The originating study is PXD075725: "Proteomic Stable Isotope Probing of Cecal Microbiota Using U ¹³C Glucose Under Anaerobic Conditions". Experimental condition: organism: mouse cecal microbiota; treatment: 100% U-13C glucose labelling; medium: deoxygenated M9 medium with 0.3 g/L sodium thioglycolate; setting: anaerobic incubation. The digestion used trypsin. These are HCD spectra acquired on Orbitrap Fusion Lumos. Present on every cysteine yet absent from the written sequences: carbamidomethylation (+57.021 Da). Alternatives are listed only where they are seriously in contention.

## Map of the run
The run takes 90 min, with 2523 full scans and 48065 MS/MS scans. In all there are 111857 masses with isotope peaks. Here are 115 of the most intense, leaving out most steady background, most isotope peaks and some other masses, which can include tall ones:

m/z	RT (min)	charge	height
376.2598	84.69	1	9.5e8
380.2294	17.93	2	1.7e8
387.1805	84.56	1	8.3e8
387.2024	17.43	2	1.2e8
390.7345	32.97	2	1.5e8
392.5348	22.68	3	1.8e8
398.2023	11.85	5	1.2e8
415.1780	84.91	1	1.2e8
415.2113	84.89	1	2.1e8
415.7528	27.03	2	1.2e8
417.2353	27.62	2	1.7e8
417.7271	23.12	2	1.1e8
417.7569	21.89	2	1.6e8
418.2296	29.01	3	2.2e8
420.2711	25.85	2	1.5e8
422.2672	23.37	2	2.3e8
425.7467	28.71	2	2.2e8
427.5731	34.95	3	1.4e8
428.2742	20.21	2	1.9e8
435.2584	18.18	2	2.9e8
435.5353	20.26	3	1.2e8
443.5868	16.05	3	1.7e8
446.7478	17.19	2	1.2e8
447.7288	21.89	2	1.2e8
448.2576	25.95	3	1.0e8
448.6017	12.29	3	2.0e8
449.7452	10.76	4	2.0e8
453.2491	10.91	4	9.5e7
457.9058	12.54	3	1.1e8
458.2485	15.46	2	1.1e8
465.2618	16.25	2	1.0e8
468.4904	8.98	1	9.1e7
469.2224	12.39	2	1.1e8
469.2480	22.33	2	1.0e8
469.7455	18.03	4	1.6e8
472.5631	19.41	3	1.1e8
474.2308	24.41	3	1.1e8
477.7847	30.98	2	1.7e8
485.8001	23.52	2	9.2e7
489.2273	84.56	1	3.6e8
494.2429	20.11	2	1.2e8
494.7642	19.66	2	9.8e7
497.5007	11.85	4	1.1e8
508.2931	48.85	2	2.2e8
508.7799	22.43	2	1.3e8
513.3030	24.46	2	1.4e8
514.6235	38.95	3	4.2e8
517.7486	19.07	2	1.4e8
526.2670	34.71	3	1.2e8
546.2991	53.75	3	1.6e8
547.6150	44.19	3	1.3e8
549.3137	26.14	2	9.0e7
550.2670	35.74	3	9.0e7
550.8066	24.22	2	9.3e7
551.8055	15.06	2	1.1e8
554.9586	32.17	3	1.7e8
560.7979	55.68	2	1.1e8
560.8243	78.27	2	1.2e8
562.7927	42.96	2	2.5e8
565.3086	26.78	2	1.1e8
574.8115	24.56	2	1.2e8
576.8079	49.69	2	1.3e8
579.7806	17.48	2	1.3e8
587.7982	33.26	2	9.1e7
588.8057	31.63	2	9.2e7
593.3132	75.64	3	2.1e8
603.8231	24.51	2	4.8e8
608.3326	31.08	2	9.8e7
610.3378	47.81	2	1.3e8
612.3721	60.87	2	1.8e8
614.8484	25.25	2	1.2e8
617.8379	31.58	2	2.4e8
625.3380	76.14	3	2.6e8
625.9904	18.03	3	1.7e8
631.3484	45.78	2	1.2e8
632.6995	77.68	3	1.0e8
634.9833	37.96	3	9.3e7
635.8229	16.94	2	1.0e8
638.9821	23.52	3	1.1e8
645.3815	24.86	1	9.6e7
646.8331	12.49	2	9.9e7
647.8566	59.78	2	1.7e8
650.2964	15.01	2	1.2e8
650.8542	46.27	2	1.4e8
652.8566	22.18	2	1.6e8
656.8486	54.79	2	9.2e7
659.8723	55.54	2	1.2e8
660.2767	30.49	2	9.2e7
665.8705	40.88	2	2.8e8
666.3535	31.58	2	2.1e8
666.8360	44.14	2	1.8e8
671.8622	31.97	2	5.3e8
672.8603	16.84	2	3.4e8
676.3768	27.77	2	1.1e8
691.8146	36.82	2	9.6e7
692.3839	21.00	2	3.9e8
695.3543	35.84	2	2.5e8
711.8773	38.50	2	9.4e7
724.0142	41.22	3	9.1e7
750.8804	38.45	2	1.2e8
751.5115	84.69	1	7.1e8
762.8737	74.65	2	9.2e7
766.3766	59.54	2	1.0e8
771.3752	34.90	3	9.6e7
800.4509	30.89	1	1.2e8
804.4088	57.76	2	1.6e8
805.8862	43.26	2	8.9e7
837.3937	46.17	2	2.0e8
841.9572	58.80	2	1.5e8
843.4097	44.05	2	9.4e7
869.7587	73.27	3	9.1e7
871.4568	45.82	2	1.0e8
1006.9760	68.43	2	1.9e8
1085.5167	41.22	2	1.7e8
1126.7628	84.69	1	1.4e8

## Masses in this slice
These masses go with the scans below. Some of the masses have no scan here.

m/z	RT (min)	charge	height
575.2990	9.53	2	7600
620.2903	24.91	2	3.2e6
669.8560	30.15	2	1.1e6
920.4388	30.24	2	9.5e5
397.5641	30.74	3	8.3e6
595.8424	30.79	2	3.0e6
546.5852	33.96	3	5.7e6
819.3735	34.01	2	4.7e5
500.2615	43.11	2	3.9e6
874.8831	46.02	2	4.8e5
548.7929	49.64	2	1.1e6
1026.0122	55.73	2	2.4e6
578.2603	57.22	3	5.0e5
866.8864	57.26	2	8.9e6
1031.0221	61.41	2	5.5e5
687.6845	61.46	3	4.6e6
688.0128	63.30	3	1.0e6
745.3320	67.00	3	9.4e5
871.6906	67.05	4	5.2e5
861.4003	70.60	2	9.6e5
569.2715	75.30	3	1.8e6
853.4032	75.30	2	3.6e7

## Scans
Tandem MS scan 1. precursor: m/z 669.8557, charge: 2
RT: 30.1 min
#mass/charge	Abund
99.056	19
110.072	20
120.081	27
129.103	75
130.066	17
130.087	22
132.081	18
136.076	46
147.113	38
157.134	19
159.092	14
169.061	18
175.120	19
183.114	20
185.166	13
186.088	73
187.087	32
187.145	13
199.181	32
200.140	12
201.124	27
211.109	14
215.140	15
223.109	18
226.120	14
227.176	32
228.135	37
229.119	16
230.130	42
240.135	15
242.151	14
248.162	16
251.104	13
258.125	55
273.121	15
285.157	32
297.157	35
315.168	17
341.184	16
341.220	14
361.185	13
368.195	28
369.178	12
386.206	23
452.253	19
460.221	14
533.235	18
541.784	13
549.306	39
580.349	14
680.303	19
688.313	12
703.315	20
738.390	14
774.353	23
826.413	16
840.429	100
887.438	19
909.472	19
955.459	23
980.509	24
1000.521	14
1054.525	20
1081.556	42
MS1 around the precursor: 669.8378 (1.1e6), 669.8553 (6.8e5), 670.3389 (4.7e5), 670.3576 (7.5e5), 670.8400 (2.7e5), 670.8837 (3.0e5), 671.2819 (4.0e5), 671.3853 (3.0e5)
First choice: LNSAIPQAYYAK 0.90
Annotation: y1 147.113; y7 840.429; b2 228.135; b3 315.168; b4 386.206; y1-H2O 129.103; y1-NH3 130.087; y2-NH3 201.124; b2-NH3 211.109; b3-H2O 297.157; b4-H2O 368.195; b4-NH3 369.178; a2 200.140; NSA internal 273.121; PQAY internal 460.221; immonium Y 136.076
Probable co-eluting peptide: AWTADDVKGFTK (2+), giving y2 248.162; b2 258.125; y4 452.253; y5 580.349; y8 909.472; y9 980.509; y10 1081.556

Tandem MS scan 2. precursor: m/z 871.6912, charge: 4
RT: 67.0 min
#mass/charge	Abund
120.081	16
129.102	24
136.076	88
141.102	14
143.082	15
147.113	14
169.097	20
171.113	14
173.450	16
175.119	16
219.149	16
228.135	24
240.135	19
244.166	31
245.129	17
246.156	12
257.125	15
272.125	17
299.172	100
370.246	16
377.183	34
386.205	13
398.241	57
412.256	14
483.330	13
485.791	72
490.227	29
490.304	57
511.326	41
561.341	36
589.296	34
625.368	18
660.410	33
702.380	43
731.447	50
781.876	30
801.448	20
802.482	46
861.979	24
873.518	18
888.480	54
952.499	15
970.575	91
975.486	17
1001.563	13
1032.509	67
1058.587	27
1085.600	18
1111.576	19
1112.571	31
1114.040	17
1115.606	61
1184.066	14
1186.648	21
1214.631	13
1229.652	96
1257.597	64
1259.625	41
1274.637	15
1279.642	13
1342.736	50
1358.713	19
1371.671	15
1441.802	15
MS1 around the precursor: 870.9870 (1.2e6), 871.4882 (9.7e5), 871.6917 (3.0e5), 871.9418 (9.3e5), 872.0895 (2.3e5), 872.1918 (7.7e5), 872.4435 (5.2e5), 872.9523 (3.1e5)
First choice: AAEVGADRVELYTKPYADNYATDPAAAVAPFVK 0.99
Annotation: y1 147.113; y4 490.304; y5 561.341; y6 660.410; y7 731.447; y8 802.482; y9 873.518; y10 970.575; y10 2+ 485.791; y11 1085.600; y12 1186.648; b2 143.082; b3 272.125; b11 1111.576; b12 1274.637; b18 2+ 975.486; b19 2+ 1032.509; b20 2+ 1114.040; b23 2+ 1257.597; y1-H2O 129.102; b8-NH3 2+ 377.183; PA-CO internal 141.102; PA internal 169.097; VGA internal 228.135; PAA internal 240.135; PF internal 245.129; immonium F 120.081; immonium Y 136.076
Probable co-eluting peptide: VAQVLNGGLSVIVDEAR (2+), giving b2 171.113; y1 175.119; y2 246.156; b3 299.172; b4 398.241; y4 490.227; b5 511.326; y5 589.296; b6 625.368; y6 702.380; y7 801.448; y8 888.480; y9 1001.563; y10 1058.587; y11 1115.606; y12 1229.652; y13 1342.736; y14 1441.802

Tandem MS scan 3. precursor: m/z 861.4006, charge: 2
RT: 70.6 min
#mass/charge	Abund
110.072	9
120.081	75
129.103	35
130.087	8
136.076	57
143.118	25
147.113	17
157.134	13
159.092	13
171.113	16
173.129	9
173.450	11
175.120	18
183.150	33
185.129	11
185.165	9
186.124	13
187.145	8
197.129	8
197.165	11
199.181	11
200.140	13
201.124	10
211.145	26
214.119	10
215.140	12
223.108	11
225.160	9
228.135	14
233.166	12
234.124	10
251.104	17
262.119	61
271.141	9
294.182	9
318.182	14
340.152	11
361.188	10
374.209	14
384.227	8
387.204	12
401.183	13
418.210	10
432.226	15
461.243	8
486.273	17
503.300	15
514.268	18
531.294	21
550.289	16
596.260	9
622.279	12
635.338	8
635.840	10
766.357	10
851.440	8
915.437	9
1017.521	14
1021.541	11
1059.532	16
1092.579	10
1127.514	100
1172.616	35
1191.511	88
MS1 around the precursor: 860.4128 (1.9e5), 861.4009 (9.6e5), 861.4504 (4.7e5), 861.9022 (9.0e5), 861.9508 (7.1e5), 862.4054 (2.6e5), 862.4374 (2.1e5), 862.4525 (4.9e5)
First choice: GIFNVPDDEIWNM[+15.9949]R 0.90
Annotation: y1 175.120; y4 622.279; y9 1191.511; y9 2+ 596.260; b2 171.113; b3 318.182; b4 432.226; b5 531.294; y7-CH4SO 915.437; y9-CH4SO 1127.514; b5-NH3 514.268; a2 143.118; a5 503.300; FNV internal 361.188; immonium F 120.081; immonium W 159.092

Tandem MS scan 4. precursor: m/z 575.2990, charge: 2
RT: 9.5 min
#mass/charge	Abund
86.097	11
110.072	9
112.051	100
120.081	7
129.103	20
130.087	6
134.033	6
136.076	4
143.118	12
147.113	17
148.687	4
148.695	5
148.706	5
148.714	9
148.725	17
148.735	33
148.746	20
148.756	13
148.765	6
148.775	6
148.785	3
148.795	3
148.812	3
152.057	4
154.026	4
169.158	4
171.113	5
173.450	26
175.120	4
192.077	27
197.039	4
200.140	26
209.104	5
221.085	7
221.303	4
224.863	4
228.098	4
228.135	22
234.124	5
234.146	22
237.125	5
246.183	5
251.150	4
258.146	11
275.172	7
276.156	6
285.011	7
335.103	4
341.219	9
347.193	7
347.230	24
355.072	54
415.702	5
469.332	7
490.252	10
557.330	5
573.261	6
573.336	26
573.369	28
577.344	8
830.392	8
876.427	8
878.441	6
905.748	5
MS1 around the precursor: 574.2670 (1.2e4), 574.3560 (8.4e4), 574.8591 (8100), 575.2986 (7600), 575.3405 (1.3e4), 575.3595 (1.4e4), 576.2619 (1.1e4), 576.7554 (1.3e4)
First choice: unassigned

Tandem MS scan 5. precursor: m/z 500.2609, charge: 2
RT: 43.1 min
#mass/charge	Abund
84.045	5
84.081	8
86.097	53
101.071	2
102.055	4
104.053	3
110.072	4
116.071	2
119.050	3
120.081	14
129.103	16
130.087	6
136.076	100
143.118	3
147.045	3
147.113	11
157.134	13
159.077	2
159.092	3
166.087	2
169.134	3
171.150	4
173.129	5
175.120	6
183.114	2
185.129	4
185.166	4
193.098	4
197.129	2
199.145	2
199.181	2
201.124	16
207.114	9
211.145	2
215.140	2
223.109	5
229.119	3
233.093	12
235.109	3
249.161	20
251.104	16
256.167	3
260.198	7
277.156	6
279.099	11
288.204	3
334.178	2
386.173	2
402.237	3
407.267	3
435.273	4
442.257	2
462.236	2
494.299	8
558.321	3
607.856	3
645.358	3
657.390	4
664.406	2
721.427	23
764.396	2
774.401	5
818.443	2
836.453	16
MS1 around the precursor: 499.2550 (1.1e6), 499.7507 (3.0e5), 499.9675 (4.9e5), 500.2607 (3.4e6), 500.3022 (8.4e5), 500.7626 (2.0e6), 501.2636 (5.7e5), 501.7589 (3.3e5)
First choice: YDGGISFLK 0.99
Annotation: y1 147.113; y2 260.198; y3 407.267; y4 494.299; y6 664.406; y7 721.427; y8 836.453; b2 279.099; y1-H2O 129.103; y1-NH3 130.087; y8-H2O 818.443; a2 251.104; IS-CO internal 173.129; IS-H2O internal 183.114; IS internal 201.124; SF-CO internal 207.114; SF internal 235.109; immonium K-NH3 84.081; immonium L/I 86.097; immonium F 120.081; immonium Y 136.076

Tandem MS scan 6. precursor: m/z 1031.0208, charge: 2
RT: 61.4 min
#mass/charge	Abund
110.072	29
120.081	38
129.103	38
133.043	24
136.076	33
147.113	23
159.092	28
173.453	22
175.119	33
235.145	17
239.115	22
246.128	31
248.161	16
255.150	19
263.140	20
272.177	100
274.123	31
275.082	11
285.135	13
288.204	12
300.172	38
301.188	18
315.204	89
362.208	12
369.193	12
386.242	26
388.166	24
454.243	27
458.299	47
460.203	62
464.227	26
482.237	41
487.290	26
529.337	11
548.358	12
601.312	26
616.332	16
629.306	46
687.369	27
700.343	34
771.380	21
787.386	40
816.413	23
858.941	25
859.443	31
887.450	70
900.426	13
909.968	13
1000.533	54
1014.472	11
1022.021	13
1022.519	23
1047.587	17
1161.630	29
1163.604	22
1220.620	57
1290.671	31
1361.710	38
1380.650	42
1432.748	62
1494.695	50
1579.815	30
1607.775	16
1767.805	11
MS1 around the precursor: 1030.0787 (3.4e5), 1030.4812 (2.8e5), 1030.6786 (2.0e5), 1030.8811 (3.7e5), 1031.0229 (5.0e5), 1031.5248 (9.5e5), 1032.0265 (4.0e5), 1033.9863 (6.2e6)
First choice: SGVTHFAAENGEEALFIIR 0.99
Annotation: y1 175.119; y2 288.204; y4 548.358; y9 1047.587; y10 1161.630; y11 1290.671; y12 1361.710; y13 1432.748; y14 1579.815; y15 2+ 858.941; b5 482.237; b6 629.306; b7 700.343; b8 771.380; b9 900.426; b10 1014.472; b5-H2O 464.227; a5 454.243; a6 601.312; p-H2O 2+ 1022.021; p-NH3 2+ 1022.519; immonium H 110.072; immonium F 120.081; y15 2+ M+1 859.443

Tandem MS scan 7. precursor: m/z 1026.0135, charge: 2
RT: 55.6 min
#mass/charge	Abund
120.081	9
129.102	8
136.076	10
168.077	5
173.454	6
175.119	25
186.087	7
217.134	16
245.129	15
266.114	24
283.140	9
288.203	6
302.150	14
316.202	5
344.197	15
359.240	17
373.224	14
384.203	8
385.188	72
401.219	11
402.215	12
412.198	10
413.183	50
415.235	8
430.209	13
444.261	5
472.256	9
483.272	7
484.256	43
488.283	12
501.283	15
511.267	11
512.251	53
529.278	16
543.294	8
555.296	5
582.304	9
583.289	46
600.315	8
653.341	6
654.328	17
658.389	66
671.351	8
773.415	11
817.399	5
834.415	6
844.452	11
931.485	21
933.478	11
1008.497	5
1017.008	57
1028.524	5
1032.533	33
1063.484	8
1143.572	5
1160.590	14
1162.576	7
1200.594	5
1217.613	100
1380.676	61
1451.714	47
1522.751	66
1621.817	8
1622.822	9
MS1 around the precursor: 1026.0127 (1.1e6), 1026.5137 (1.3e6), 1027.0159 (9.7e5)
First choice: QGPFVAAYGQTSADGIEAIR 0.99
Annotation: y1 175.119; y2 288.203; y3 359.240; y4 488.283; y6 658.389; y7 773.415; y8 844.452; y9 931.485; y10 1032.533; y11 1160.590; y12 1217.613; y13 1380.676; y14 1451.714; y15 1522.751; y16 1621.817; y18 2+ 933.478; b2 186.087; b3 283.140; b4 430.209; b5 529.278; b6 600.315; b7 671.351; b8 834.415; y11-NH3 1143.572; y12-NH3 1200.594; b2-H2O 168.077; b3-NH3 266.114; b4-H2O 412.198; b4-NH3 413.183; b5-H2O 511.267; b5-NH3 512.251; b6-H2O 582.304; b6-NH3 583.289; b7-H2O 653.341; b7-NH3 654.328; a4 402.215; a5 501.283; p-H2O 2+ 1017.008; PF-CO internal 217.134; PF internal 245.129; GPF internal 302.150; PFV internal 344.197; GPFV internal 401.219; PFVA internal 415.235; immonium F 120.081; immonium Y 136.076; y16 M+1 1622.822

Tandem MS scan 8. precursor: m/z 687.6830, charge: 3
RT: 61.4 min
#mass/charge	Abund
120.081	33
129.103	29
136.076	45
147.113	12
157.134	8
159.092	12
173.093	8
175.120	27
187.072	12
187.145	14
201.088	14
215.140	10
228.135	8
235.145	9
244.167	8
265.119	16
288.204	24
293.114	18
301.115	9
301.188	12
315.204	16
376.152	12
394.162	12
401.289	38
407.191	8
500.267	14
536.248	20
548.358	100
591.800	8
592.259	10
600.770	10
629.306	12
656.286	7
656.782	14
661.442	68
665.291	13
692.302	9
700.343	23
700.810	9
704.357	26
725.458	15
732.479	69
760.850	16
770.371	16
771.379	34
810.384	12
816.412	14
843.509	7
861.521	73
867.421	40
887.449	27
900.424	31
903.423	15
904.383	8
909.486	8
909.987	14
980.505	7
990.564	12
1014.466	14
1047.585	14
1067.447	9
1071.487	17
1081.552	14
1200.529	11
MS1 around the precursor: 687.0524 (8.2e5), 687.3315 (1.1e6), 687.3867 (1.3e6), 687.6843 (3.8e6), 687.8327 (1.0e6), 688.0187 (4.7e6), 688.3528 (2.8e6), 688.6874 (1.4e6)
Same neutral mass as scan 6, in a different charge state and at about the same time. Shared peaks include that scan's b7, b8, b9, b10, y1, y2, y4 and y9.
First choice: SGVTHFAAENGEEALFIIR 0.99
Annotation: y1 175.120; y2 288.204; y3 401.289; y4 548.358; y5 661.442; y6 732.479; y7 861.521; y8 990.564; y9 1047.585; b6 629.306; b7 700.343; b8 771.379; b9 900.424; b10 1014.466; b11 1071.487; b11 2+ 536.248; b12 1200.529; b12 2+ 600.770; b13 2+ 665.291; b14 2+ 700.810; y7-H2O 843.509; b12-NH3 2+ 592.259; b13-H2O 2+ 656.286; b13-NH3 2+ 656.782; b14-NH3 2+ 692.302; AE-CO internal 173.093; GE internal 187.072; AE internal 201.088; ENG internal 301.115; immonium F 120.081
Probable co-eluting peptide: YETIYGFPMPR (2+), giving b2 293.114; b3 394.162; y4 500.267; y6 704.357; y7 867.421; y8 980.505; y9 1081.552

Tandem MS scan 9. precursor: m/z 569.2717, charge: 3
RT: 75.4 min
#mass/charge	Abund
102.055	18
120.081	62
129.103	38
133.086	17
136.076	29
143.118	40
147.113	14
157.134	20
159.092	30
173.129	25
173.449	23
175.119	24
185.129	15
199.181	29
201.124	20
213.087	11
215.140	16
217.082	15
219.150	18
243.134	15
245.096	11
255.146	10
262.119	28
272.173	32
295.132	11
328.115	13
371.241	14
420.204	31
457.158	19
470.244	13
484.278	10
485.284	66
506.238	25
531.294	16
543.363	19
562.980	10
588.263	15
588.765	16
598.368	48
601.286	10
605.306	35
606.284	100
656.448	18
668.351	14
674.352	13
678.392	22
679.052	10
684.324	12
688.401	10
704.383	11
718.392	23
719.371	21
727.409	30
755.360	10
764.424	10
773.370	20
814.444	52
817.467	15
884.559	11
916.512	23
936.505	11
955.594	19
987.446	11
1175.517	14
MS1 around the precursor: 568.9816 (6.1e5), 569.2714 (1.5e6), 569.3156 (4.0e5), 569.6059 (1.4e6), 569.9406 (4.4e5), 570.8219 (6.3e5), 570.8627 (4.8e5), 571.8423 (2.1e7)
Against scan 3, this peptide measures about 15.99 Da lighter. Shared peaks include that scan's b5 and y1. Shifted by that mass, divided by the ion's charge: that scan's y4 to 606.284, y9 to 1175.517, y9 2+ to 588.263.
First choice: GIFNVPDDEIWNMR 0.90
Annotation: y1 175.119; y3 420.204; y4 606.284; y5 719.371; y9 1175.517; y9 2+ 588.263; b5 531.294; b9 987.446; y4-NH3 2+ 295.132; a2 143.118; PDD internal 328.115; PDDE internal 457.158; immonium E 102.055; immonium F 120.081; immonium W 159.092; y9 2+ M+1 588.765

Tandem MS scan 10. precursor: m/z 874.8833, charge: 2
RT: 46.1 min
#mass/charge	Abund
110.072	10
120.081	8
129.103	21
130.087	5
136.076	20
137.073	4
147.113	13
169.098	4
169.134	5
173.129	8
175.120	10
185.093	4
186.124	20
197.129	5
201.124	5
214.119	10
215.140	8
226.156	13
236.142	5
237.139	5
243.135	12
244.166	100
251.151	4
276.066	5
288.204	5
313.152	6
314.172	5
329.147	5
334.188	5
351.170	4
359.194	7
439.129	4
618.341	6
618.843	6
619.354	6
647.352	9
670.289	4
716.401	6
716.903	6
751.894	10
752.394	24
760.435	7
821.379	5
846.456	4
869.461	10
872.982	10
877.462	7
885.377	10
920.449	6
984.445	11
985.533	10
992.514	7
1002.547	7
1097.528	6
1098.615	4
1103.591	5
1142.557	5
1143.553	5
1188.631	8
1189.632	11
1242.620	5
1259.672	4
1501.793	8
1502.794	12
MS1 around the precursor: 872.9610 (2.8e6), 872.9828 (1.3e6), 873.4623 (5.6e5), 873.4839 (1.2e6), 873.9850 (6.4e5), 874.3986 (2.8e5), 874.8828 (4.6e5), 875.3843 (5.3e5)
First choice: NVDCYIVNTGDFM[+15.9949]GK 0.99
Annotation: y1 147.113; y3 351.170; y6 670.289; y8 885.377; y9 984.445; y10 1097.528; b2 214.119; b3 329.147; y1-H2O 129.103; y1-NH3 130.087; y8-CH4SO 821.379; y9-CH4SO 920.449; a2 186.124; immonium F 120.081; immonium Y 136.076

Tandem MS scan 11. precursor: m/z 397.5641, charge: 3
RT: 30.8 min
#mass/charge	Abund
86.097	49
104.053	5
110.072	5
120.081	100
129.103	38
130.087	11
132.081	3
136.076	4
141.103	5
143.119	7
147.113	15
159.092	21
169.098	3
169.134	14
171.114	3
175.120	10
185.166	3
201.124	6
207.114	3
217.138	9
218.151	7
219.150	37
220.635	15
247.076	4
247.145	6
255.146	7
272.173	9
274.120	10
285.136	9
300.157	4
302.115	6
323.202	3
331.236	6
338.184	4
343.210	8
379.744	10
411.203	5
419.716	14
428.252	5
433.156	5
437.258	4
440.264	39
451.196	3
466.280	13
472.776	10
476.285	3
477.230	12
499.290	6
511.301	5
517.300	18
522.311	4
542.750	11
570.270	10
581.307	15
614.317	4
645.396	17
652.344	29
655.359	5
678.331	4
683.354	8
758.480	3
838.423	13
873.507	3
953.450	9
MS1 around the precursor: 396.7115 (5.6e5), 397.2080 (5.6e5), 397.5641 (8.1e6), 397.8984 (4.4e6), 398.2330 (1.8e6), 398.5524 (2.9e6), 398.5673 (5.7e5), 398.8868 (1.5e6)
First choice: FVADIKADLAK 0.99
Annotation: y1 147.113; y2 218.151; y3 331.236; y5 517.300; y6 645.396; y6 2+ 323.202; y7 758.480; y7 2+ 379.744; y8 873.507; y8 2+ 437.258; y9 2+ 472.776; y10 2+ 522.311; b2 247.145; y1-H2O 129.103; y1-NH3 130.087; y2-NH3 201.124; y4-H2O 428.252; y5-H2O 499.290; a2 219.150; VA-CO internal 143.119; VA internal 171.114; ADI internal 300.157; immonium L/I 86.097; immonium F 120.081
Probable co-eluting peptide: FHLDGIAPAPR (3+), giving y1 175.120; y2 272.173; b2 285.136; y3 343.210; y4 440.264; y5 511.301; b5 570.270; b6 683.354

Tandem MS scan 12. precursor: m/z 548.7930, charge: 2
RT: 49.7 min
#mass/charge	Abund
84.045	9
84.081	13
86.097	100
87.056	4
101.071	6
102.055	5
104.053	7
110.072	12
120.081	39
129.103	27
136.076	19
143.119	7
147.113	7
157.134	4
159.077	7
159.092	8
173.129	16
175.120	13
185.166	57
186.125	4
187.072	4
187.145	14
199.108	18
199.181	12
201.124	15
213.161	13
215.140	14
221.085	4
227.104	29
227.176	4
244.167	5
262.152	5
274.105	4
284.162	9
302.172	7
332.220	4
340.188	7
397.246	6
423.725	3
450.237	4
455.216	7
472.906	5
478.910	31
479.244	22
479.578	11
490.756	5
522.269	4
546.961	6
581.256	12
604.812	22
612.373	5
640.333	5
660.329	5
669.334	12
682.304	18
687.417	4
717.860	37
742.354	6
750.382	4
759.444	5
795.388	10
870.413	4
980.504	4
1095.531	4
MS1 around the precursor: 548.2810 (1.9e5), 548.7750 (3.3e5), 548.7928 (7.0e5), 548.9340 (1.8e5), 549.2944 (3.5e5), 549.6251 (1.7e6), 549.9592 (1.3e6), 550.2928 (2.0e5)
First choice: ILQFAFDSR 0.95
Annotation: y1 175.120; y2 262.152; y6 742.354; y7 870.413; b2 227.176; a2 199.181; immonium Q-NH3 84.045; immonium L/I 86.097; immonium Q 101.071; immonium F 120.081

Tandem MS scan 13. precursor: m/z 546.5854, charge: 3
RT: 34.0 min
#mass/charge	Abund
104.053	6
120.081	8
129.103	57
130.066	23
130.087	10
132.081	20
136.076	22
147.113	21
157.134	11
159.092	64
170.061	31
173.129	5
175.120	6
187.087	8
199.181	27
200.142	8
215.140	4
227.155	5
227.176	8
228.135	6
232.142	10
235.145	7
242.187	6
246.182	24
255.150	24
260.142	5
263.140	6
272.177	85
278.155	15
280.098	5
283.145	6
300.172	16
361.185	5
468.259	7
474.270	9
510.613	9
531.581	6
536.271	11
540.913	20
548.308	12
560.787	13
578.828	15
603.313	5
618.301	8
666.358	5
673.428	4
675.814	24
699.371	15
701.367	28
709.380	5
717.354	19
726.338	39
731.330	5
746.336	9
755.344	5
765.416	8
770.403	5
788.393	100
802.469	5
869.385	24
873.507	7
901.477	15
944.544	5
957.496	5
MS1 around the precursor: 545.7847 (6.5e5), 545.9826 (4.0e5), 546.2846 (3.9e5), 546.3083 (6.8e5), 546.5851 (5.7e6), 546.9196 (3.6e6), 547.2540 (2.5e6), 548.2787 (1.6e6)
First choice: WTDDDRINNMVMK 0.99
Annotation: y1 147.113; y2 278.155; y9 2+ 560.787; y10 2+ 618.301; y11 2+ 675.814; y12 2+ 726.338; y1-H2O 129.103; y1-NH3 130.087; a2 260.142; p-NH3 3+ 540.913; immonium M 104.053; immonium W 159.092

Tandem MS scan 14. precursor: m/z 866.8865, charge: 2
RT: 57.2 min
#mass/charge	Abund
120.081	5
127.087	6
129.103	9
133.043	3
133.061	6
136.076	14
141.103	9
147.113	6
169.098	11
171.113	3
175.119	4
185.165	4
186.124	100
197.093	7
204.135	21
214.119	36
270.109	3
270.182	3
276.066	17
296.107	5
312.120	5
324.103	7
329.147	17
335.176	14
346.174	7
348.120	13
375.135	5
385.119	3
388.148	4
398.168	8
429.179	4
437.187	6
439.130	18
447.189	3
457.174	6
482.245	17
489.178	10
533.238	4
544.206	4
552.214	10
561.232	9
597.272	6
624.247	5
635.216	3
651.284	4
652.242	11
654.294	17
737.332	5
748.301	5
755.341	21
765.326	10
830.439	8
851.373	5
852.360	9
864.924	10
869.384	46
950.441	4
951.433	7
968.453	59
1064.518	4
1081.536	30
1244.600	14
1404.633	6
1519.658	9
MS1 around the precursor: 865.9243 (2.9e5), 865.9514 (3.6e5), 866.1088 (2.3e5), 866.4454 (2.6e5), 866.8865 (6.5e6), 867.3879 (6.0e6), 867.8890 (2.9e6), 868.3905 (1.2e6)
Against scan 10, the neutral mass is about 15.99 Da lighter. The peaks in common include scan 10's b2, b3 and y1. Shifted by that mass: that scan's y3 to 335.176, y6 to 654.294, y8 to 869.384, y9 to 968.453, y10 to 1081.536.
First choice: NVDCYIVNTGDFMGK 0.99
Annotation: y1 147.113; y2 204.135; y3 335.176; y4 482.245; y5 597.272; y6 654.294; y7 755.341; y8 869.384; y9 968.453; y10 1081.536; y11 1244.600; y12 1404.633; y13 1519.658; b2 214.119; b3 329.147; b4 489.178; b5 652.242; b6 765.326; y1-H2O 129.103; y7-H2O 737.332; y8-H2O 851.373; y8-NH3 852.360; y9-H2O 950.441; y9-NH3 951.433; y10-NH3 1064.518; b2-NH3 197.093; b3-NH3 312.120; b5-NH3 635.216; b6-NH3 748.301; a2 186.124; a5 624.247; DC internal 276.066; CY-CO internal 296.107; CY internal 324.103; VDC internal 375.135; NTGD internal 388.148; CYI internal 437.187; DCY internal 439.130; DCYI internal 552.214; immonium F 120.081; immonium C(cam) 133.043; immonium Y 136.076

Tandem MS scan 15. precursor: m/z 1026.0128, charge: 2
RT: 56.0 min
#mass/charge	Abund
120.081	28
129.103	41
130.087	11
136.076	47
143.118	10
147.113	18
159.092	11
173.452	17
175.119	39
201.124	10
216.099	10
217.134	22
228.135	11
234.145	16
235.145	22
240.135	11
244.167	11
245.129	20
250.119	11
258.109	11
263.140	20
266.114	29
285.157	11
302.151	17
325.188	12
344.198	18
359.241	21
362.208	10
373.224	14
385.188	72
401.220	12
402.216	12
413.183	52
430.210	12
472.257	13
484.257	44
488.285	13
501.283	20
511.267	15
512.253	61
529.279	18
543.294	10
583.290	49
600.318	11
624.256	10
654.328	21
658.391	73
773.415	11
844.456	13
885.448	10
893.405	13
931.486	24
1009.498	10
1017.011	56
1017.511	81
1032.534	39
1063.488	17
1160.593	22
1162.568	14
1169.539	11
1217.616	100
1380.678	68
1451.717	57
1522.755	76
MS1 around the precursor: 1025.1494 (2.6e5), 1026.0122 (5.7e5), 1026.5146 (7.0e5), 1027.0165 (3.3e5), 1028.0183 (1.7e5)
Same precursor as scan 7 and at about the same time. Shared peaks include that scan's y8, y9, y10, y11, y12, y13, y14 and y15.
First choice: QGPFVAAYGQTSADGIEAIR 0.99
Annotation: y1 175.119; y3 359.241; y4 488.285; y6 658.391; y7 773.415; y8 844.456; y9 931.486; y10 1032.534; y11 1160.593; y12 1217.616; y13 1380.678; y14 1451.717; y15 1522.755; b4 430.210; b5 529.279; b6 600.318; b3-NH3 266.114; b4-NH3 413.183; b5-H2O 511.267; b5-NH3 512.253; b6-NH3 583.290; b7-NH3 654.328; a4 402.216; a5 501.283; p-H2O 2+ 1017.011; p-NH3 2+ 1017.511; PF-CO internal 217.134; PF internal 245.129; GPF internal 302.151; PFV internal 344.198; GPFV internal 401.220; immonium F 120.081; immonium Y 136.076

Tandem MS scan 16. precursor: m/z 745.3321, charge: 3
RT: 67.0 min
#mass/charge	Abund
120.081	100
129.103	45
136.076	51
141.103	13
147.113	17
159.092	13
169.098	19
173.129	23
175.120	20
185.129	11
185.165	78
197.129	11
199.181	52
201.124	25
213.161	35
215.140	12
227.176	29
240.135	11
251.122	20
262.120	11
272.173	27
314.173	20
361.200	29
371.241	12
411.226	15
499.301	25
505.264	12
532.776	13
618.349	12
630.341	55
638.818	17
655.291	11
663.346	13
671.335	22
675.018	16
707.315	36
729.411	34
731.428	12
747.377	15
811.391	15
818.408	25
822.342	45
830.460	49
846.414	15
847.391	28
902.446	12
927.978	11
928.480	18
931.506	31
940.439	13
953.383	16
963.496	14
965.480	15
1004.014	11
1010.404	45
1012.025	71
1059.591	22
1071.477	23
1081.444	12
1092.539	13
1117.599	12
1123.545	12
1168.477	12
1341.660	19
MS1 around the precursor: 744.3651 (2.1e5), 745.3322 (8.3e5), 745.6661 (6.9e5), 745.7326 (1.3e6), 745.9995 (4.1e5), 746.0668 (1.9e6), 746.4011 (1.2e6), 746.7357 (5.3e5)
First choice: KDDLGFAAFTSAGMDGSSDWR 0.99
Annotation: y1 175.120; y2 361.200; y6 707.315; y7 822.342; y8 953.383; y9 1010.404; y10 1081.444; y11 1168.477; b7 747.377; b8 818.408; b9 965.480; immonium F 120.081; immonium W 159.092

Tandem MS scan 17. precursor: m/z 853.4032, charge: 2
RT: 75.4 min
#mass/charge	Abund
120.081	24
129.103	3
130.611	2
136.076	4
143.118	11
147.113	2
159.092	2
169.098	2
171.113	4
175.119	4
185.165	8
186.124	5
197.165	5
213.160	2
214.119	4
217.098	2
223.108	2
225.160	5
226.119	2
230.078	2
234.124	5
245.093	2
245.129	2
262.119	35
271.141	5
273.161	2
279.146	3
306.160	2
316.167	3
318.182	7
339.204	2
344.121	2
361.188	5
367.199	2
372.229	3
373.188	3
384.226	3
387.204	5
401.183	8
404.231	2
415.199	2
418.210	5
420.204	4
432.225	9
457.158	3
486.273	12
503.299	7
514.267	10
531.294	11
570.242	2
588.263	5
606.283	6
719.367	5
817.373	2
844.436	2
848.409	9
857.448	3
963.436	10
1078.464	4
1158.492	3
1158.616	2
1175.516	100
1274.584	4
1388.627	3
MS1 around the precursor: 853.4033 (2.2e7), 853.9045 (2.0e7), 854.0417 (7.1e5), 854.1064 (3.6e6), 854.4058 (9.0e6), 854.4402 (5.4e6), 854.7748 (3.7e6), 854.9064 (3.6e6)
The same neutral mass as scan 9, at another charge and at about the same time. Shared peaks include that scan's b5, y1, y3, y4, y5, y9 and y9 2+.
First choice: GIFNVPDDEIWNMR 0.99
Annotation: y1 175.119; y2 306.160; y3 420.204; y4 606.283; y5 719.367; y6 848.409; y7 963.436; y8 1078.464; y9 1175.516; y9 2+ 588.263; y10 1274.584; y11 1388.627; b2 171.113; b3 318.182; b4 432.225; b5 531.294; y9-NH3 1158.492; b4-NH3 415.199; b5-NH3 514.267; a2 143.118; a4 404.231; a5 503.299; NV-CO internal 186.124; NV internal 214.119; FN-CO internal 234.124; FN internal 262.119; FNV internal 361.188; PDDE internal 457.158; PDDEI internal 570.242; immonium F 120.081; immonium W 159.092

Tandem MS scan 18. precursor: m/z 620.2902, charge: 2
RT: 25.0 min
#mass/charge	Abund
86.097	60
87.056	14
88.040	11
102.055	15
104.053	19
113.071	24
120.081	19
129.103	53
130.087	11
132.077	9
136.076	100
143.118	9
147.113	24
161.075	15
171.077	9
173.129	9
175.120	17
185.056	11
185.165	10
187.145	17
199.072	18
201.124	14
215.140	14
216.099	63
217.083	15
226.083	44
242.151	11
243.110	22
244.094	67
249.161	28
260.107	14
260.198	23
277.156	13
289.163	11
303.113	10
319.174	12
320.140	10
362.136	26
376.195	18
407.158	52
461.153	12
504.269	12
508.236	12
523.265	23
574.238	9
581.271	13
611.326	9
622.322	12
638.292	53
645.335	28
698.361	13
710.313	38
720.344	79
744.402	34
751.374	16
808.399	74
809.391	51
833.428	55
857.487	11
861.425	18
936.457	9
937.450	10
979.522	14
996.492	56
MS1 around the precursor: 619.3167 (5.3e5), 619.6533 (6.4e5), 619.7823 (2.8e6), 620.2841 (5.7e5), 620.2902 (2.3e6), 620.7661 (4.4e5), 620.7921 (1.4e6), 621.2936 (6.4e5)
First choice: NEYITDEDIK 0.99
Annotation: y1 147.113; y2 260.198; y4 504.269; y6 720.344; y7 833.428; y8 996.492; b2 244.094; b3 407.158; y1-H2O 129.103; y1-NH3 130.087; b2-H2O 226.083; a1 87.056; a2 216.099; IT-CO internal 187.145; TD-H2O internal 199.072; IT internal 215.140; TD internal 217.083; YI-CO internal 249.161; YI internal 277.156; TDED internal 461.153; immonium L/I 86.097; immonium D 88.040; immonium E 102.055; immonium Y 136.076

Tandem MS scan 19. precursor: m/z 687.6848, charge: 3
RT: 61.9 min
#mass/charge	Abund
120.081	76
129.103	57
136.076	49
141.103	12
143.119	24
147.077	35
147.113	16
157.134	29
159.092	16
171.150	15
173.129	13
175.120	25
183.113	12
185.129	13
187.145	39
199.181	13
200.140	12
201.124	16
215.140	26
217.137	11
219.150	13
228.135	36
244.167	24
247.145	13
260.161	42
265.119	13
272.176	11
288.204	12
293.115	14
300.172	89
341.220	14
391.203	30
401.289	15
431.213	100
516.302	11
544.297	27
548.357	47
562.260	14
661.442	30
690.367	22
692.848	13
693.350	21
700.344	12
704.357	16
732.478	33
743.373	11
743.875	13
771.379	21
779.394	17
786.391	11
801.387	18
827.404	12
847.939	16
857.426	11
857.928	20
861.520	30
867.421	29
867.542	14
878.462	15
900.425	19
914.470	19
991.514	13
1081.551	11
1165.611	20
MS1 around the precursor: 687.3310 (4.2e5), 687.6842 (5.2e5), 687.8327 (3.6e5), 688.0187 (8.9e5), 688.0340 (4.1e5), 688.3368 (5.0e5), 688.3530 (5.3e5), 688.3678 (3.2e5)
Same precursor as scan 8 and at about the same time. The peaks in common include that scan's b9, y1, y2, y3, y4, y5, y6 and y7.
First choice: SGVTHFAAENGEEALFIIR 0.99
Annotation: y1 175.120; y2 288.204; y3 401.289; y4 548.357; y5 661.442; y6 732.478; y7 861.520; b7 700.344; b8 771.379; b9 900.425; immonium F 120.081

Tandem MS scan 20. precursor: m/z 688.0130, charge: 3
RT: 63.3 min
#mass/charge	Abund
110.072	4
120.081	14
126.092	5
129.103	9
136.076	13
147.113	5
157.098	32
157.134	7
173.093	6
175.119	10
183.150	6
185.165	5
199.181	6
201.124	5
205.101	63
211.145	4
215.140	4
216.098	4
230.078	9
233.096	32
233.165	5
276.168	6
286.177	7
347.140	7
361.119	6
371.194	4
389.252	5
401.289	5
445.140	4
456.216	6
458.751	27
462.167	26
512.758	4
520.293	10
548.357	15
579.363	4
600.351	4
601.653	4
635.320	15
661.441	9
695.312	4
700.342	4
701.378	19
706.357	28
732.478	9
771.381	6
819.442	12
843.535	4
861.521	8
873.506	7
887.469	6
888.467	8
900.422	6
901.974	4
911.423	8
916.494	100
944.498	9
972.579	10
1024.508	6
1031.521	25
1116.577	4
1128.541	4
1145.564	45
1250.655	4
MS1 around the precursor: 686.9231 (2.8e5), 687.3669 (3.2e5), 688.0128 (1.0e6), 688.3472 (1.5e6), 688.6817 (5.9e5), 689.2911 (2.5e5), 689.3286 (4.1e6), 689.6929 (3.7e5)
Against scan 19, this peptide measures about 0.98 Da heavier. Shared peaks include that scan's b8, b9, y1, y3, y4, y5, y6 and y7.
First choice: SGVTHFAAEN[+0.9840]GEEALFIIR 0.95
Annotation: y1 175.119; y3 401.289; y4 548.357; y5 661.441; y6 732.478; y7 861.521; b7 700.342; b8 771.381; b9 900.422; p 2+ 1031.521; immonium H 110.072; immonium F 120.081

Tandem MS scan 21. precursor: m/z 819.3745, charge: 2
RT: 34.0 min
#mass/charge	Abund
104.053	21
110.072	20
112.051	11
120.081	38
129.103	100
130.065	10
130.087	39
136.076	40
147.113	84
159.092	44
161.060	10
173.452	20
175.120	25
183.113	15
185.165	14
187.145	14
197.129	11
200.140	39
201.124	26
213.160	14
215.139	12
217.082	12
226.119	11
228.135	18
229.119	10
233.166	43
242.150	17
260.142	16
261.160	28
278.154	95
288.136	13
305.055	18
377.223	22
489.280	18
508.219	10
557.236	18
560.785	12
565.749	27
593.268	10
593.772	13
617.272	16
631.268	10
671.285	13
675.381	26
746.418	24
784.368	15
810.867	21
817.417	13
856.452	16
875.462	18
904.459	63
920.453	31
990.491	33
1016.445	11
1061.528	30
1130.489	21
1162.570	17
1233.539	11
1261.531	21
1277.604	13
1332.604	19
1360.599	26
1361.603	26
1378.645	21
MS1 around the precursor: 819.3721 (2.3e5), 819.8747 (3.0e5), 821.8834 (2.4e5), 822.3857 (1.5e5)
Same neutral mass as scan 13, at another charge and at about the same time. Recurring here: scan 13's y1, y2 and y9 2+.
First choice: WTDDDRINNMVMK 0.99
Annotation: y1 147.113; y2 278.154; y3 377.223; y9 2+ 560.785; b2 288.136; b8 1016.445; b9 1130.489; b9 2+ 565.749; b10 1261.531; b10 2+ 631.268; b11 1360.599; y1-H2O 129.103; y1-NH3 130.087; y11-H2O 1332.604; b9-NH3 2+ 557.236; a2 260.142; a10 1233.539; p-NH3 2+ 810.867; immonium M 104.053; immonium W 159.092; b11 M+1 1361.603

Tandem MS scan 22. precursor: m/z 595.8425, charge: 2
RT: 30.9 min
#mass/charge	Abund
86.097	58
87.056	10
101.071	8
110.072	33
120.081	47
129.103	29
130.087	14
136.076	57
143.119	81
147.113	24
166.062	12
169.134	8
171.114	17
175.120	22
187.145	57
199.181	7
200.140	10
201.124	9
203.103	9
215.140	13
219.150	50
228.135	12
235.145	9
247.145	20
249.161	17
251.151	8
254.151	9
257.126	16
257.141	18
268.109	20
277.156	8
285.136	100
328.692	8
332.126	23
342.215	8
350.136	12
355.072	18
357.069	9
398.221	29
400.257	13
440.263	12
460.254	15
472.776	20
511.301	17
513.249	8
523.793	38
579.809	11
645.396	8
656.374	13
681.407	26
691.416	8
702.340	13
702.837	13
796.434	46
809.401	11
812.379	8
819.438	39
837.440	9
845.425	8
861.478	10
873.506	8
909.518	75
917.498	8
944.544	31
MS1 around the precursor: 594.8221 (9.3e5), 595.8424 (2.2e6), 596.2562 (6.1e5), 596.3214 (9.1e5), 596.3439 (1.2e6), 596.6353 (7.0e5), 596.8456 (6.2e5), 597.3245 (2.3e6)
Same neutral mass as scan 11, at another charge and at about the same time. Recurring here: scan 11's b2, y1, y6, y8 and y9 2+.
First choice: FVADIKADLAK 0.90
Annotation: y1 147.113; y6 645.396; y8 873.506; y9 944.544; y9 2+ 472.776; b2 247.145; y1-H2O 129.103; y1-NH3 130.087; y2-H2O 200.140; y2-NH3 201.124; b6-H2O 656.374; b6-H2O 2+ 328.692; a2 219.150; immonium L/I 86.097; immonium F 120.081

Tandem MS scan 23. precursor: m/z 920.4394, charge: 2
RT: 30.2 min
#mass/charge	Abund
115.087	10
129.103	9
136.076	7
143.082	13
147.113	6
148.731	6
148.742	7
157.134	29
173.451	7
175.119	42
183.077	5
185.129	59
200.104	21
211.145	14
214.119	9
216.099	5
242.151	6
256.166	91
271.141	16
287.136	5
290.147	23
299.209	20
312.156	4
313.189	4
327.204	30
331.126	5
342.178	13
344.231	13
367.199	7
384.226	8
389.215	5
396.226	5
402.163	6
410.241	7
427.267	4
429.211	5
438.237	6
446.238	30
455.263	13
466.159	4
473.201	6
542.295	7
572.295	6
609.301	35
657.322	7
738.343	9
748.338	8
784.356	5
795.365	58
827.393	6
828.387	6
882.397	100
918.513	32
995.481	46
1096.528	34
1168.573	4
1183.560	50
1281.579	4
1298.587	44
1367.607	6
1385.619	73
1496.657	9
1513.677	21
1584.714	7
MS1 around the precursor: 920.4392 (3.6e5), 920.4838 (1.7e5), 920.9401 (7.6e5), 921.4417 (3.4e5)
First choice: LAAAQSDSTLSGEYGVDR 0.99
Annotation: y1 175.119; y2 290.147; y3 389.215; y4 446.238; y5 609.301; y6 738.343; y7 795.365; y8 882.397; y9 995.481; y10 1096.528; y11 1183.560; y12 1298.587; y13 1385.619; y14 1513.677; y15 1584.714; y16 2+ 828.387; b2 185.129; b3 256.166; b4 327.204; b5 455.263; b6 542.295; b7 657.322; y4-NH3 429.211; y13-H2O 1367.607; y14-NH3 1496.657; y14-H2O 2+ 748.338; y15-NH3 2+ 784.356; b5-NH3 438.237; b9-H2O 827.393; a2 157.134; a4 299.209; a5 427.267; AA-CO internal 115.087; AA internal 143.082; AQ internal 200.104; AAA internal 214.119; QS internal 216.099; AAQ internal 271.141; AQS internal 287.136; QSD internal 331.126; AAAQ internal 342.178; AQSD internal 402.163; immonium Y 136.076

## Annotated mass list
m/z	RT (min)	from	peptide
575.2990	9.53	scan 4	unlabelled
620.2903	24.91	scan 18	NEYITDEDIK
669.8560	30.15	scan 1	LNSAIPQAYYAK
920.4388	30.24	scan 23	LAAAQSDSTLSGEYGVDR
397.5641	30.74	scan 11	FVADIKADLAK
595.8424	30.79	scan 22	FVADIKADLAK
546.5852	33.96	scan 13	WTDDDRINNMVMK
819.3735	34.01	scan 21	WTDDDRINNMVMK
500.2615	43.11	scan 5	YDGGISFLK
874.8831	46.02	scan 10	NVDCYIVNTGDFM[+15.9949]GK
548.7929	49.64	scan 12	ILQFAFDSR
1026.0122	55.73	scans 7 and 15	QGPFVAAYGQTSADGIEAIR
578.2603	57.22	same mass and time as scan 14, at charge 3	NVDCYIVNTGDFMGK
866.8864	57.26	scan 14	NVDCYIVNTGDFMGK
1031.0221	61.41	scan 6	SGVTHFAAENGEEALFIIR
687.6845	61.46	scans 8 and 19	SGVTHFAAENGEEALFIIR
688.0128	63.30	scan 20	SGVTHFAAEN[+0.9840]GEEALFIIR
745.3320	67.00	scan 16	KDDLGFAAFTSAGMDGSSDWR
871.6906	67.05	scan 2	AAEVGADRVELYTKPYADNYATDPAAAVAPFVK
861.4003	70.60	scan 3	GIFNVPDDEIWNM[+15.9949]R
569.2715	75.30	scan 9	GIFNVPDDEIWNMR
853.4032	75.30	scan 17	GIFNVPDDEIWNMR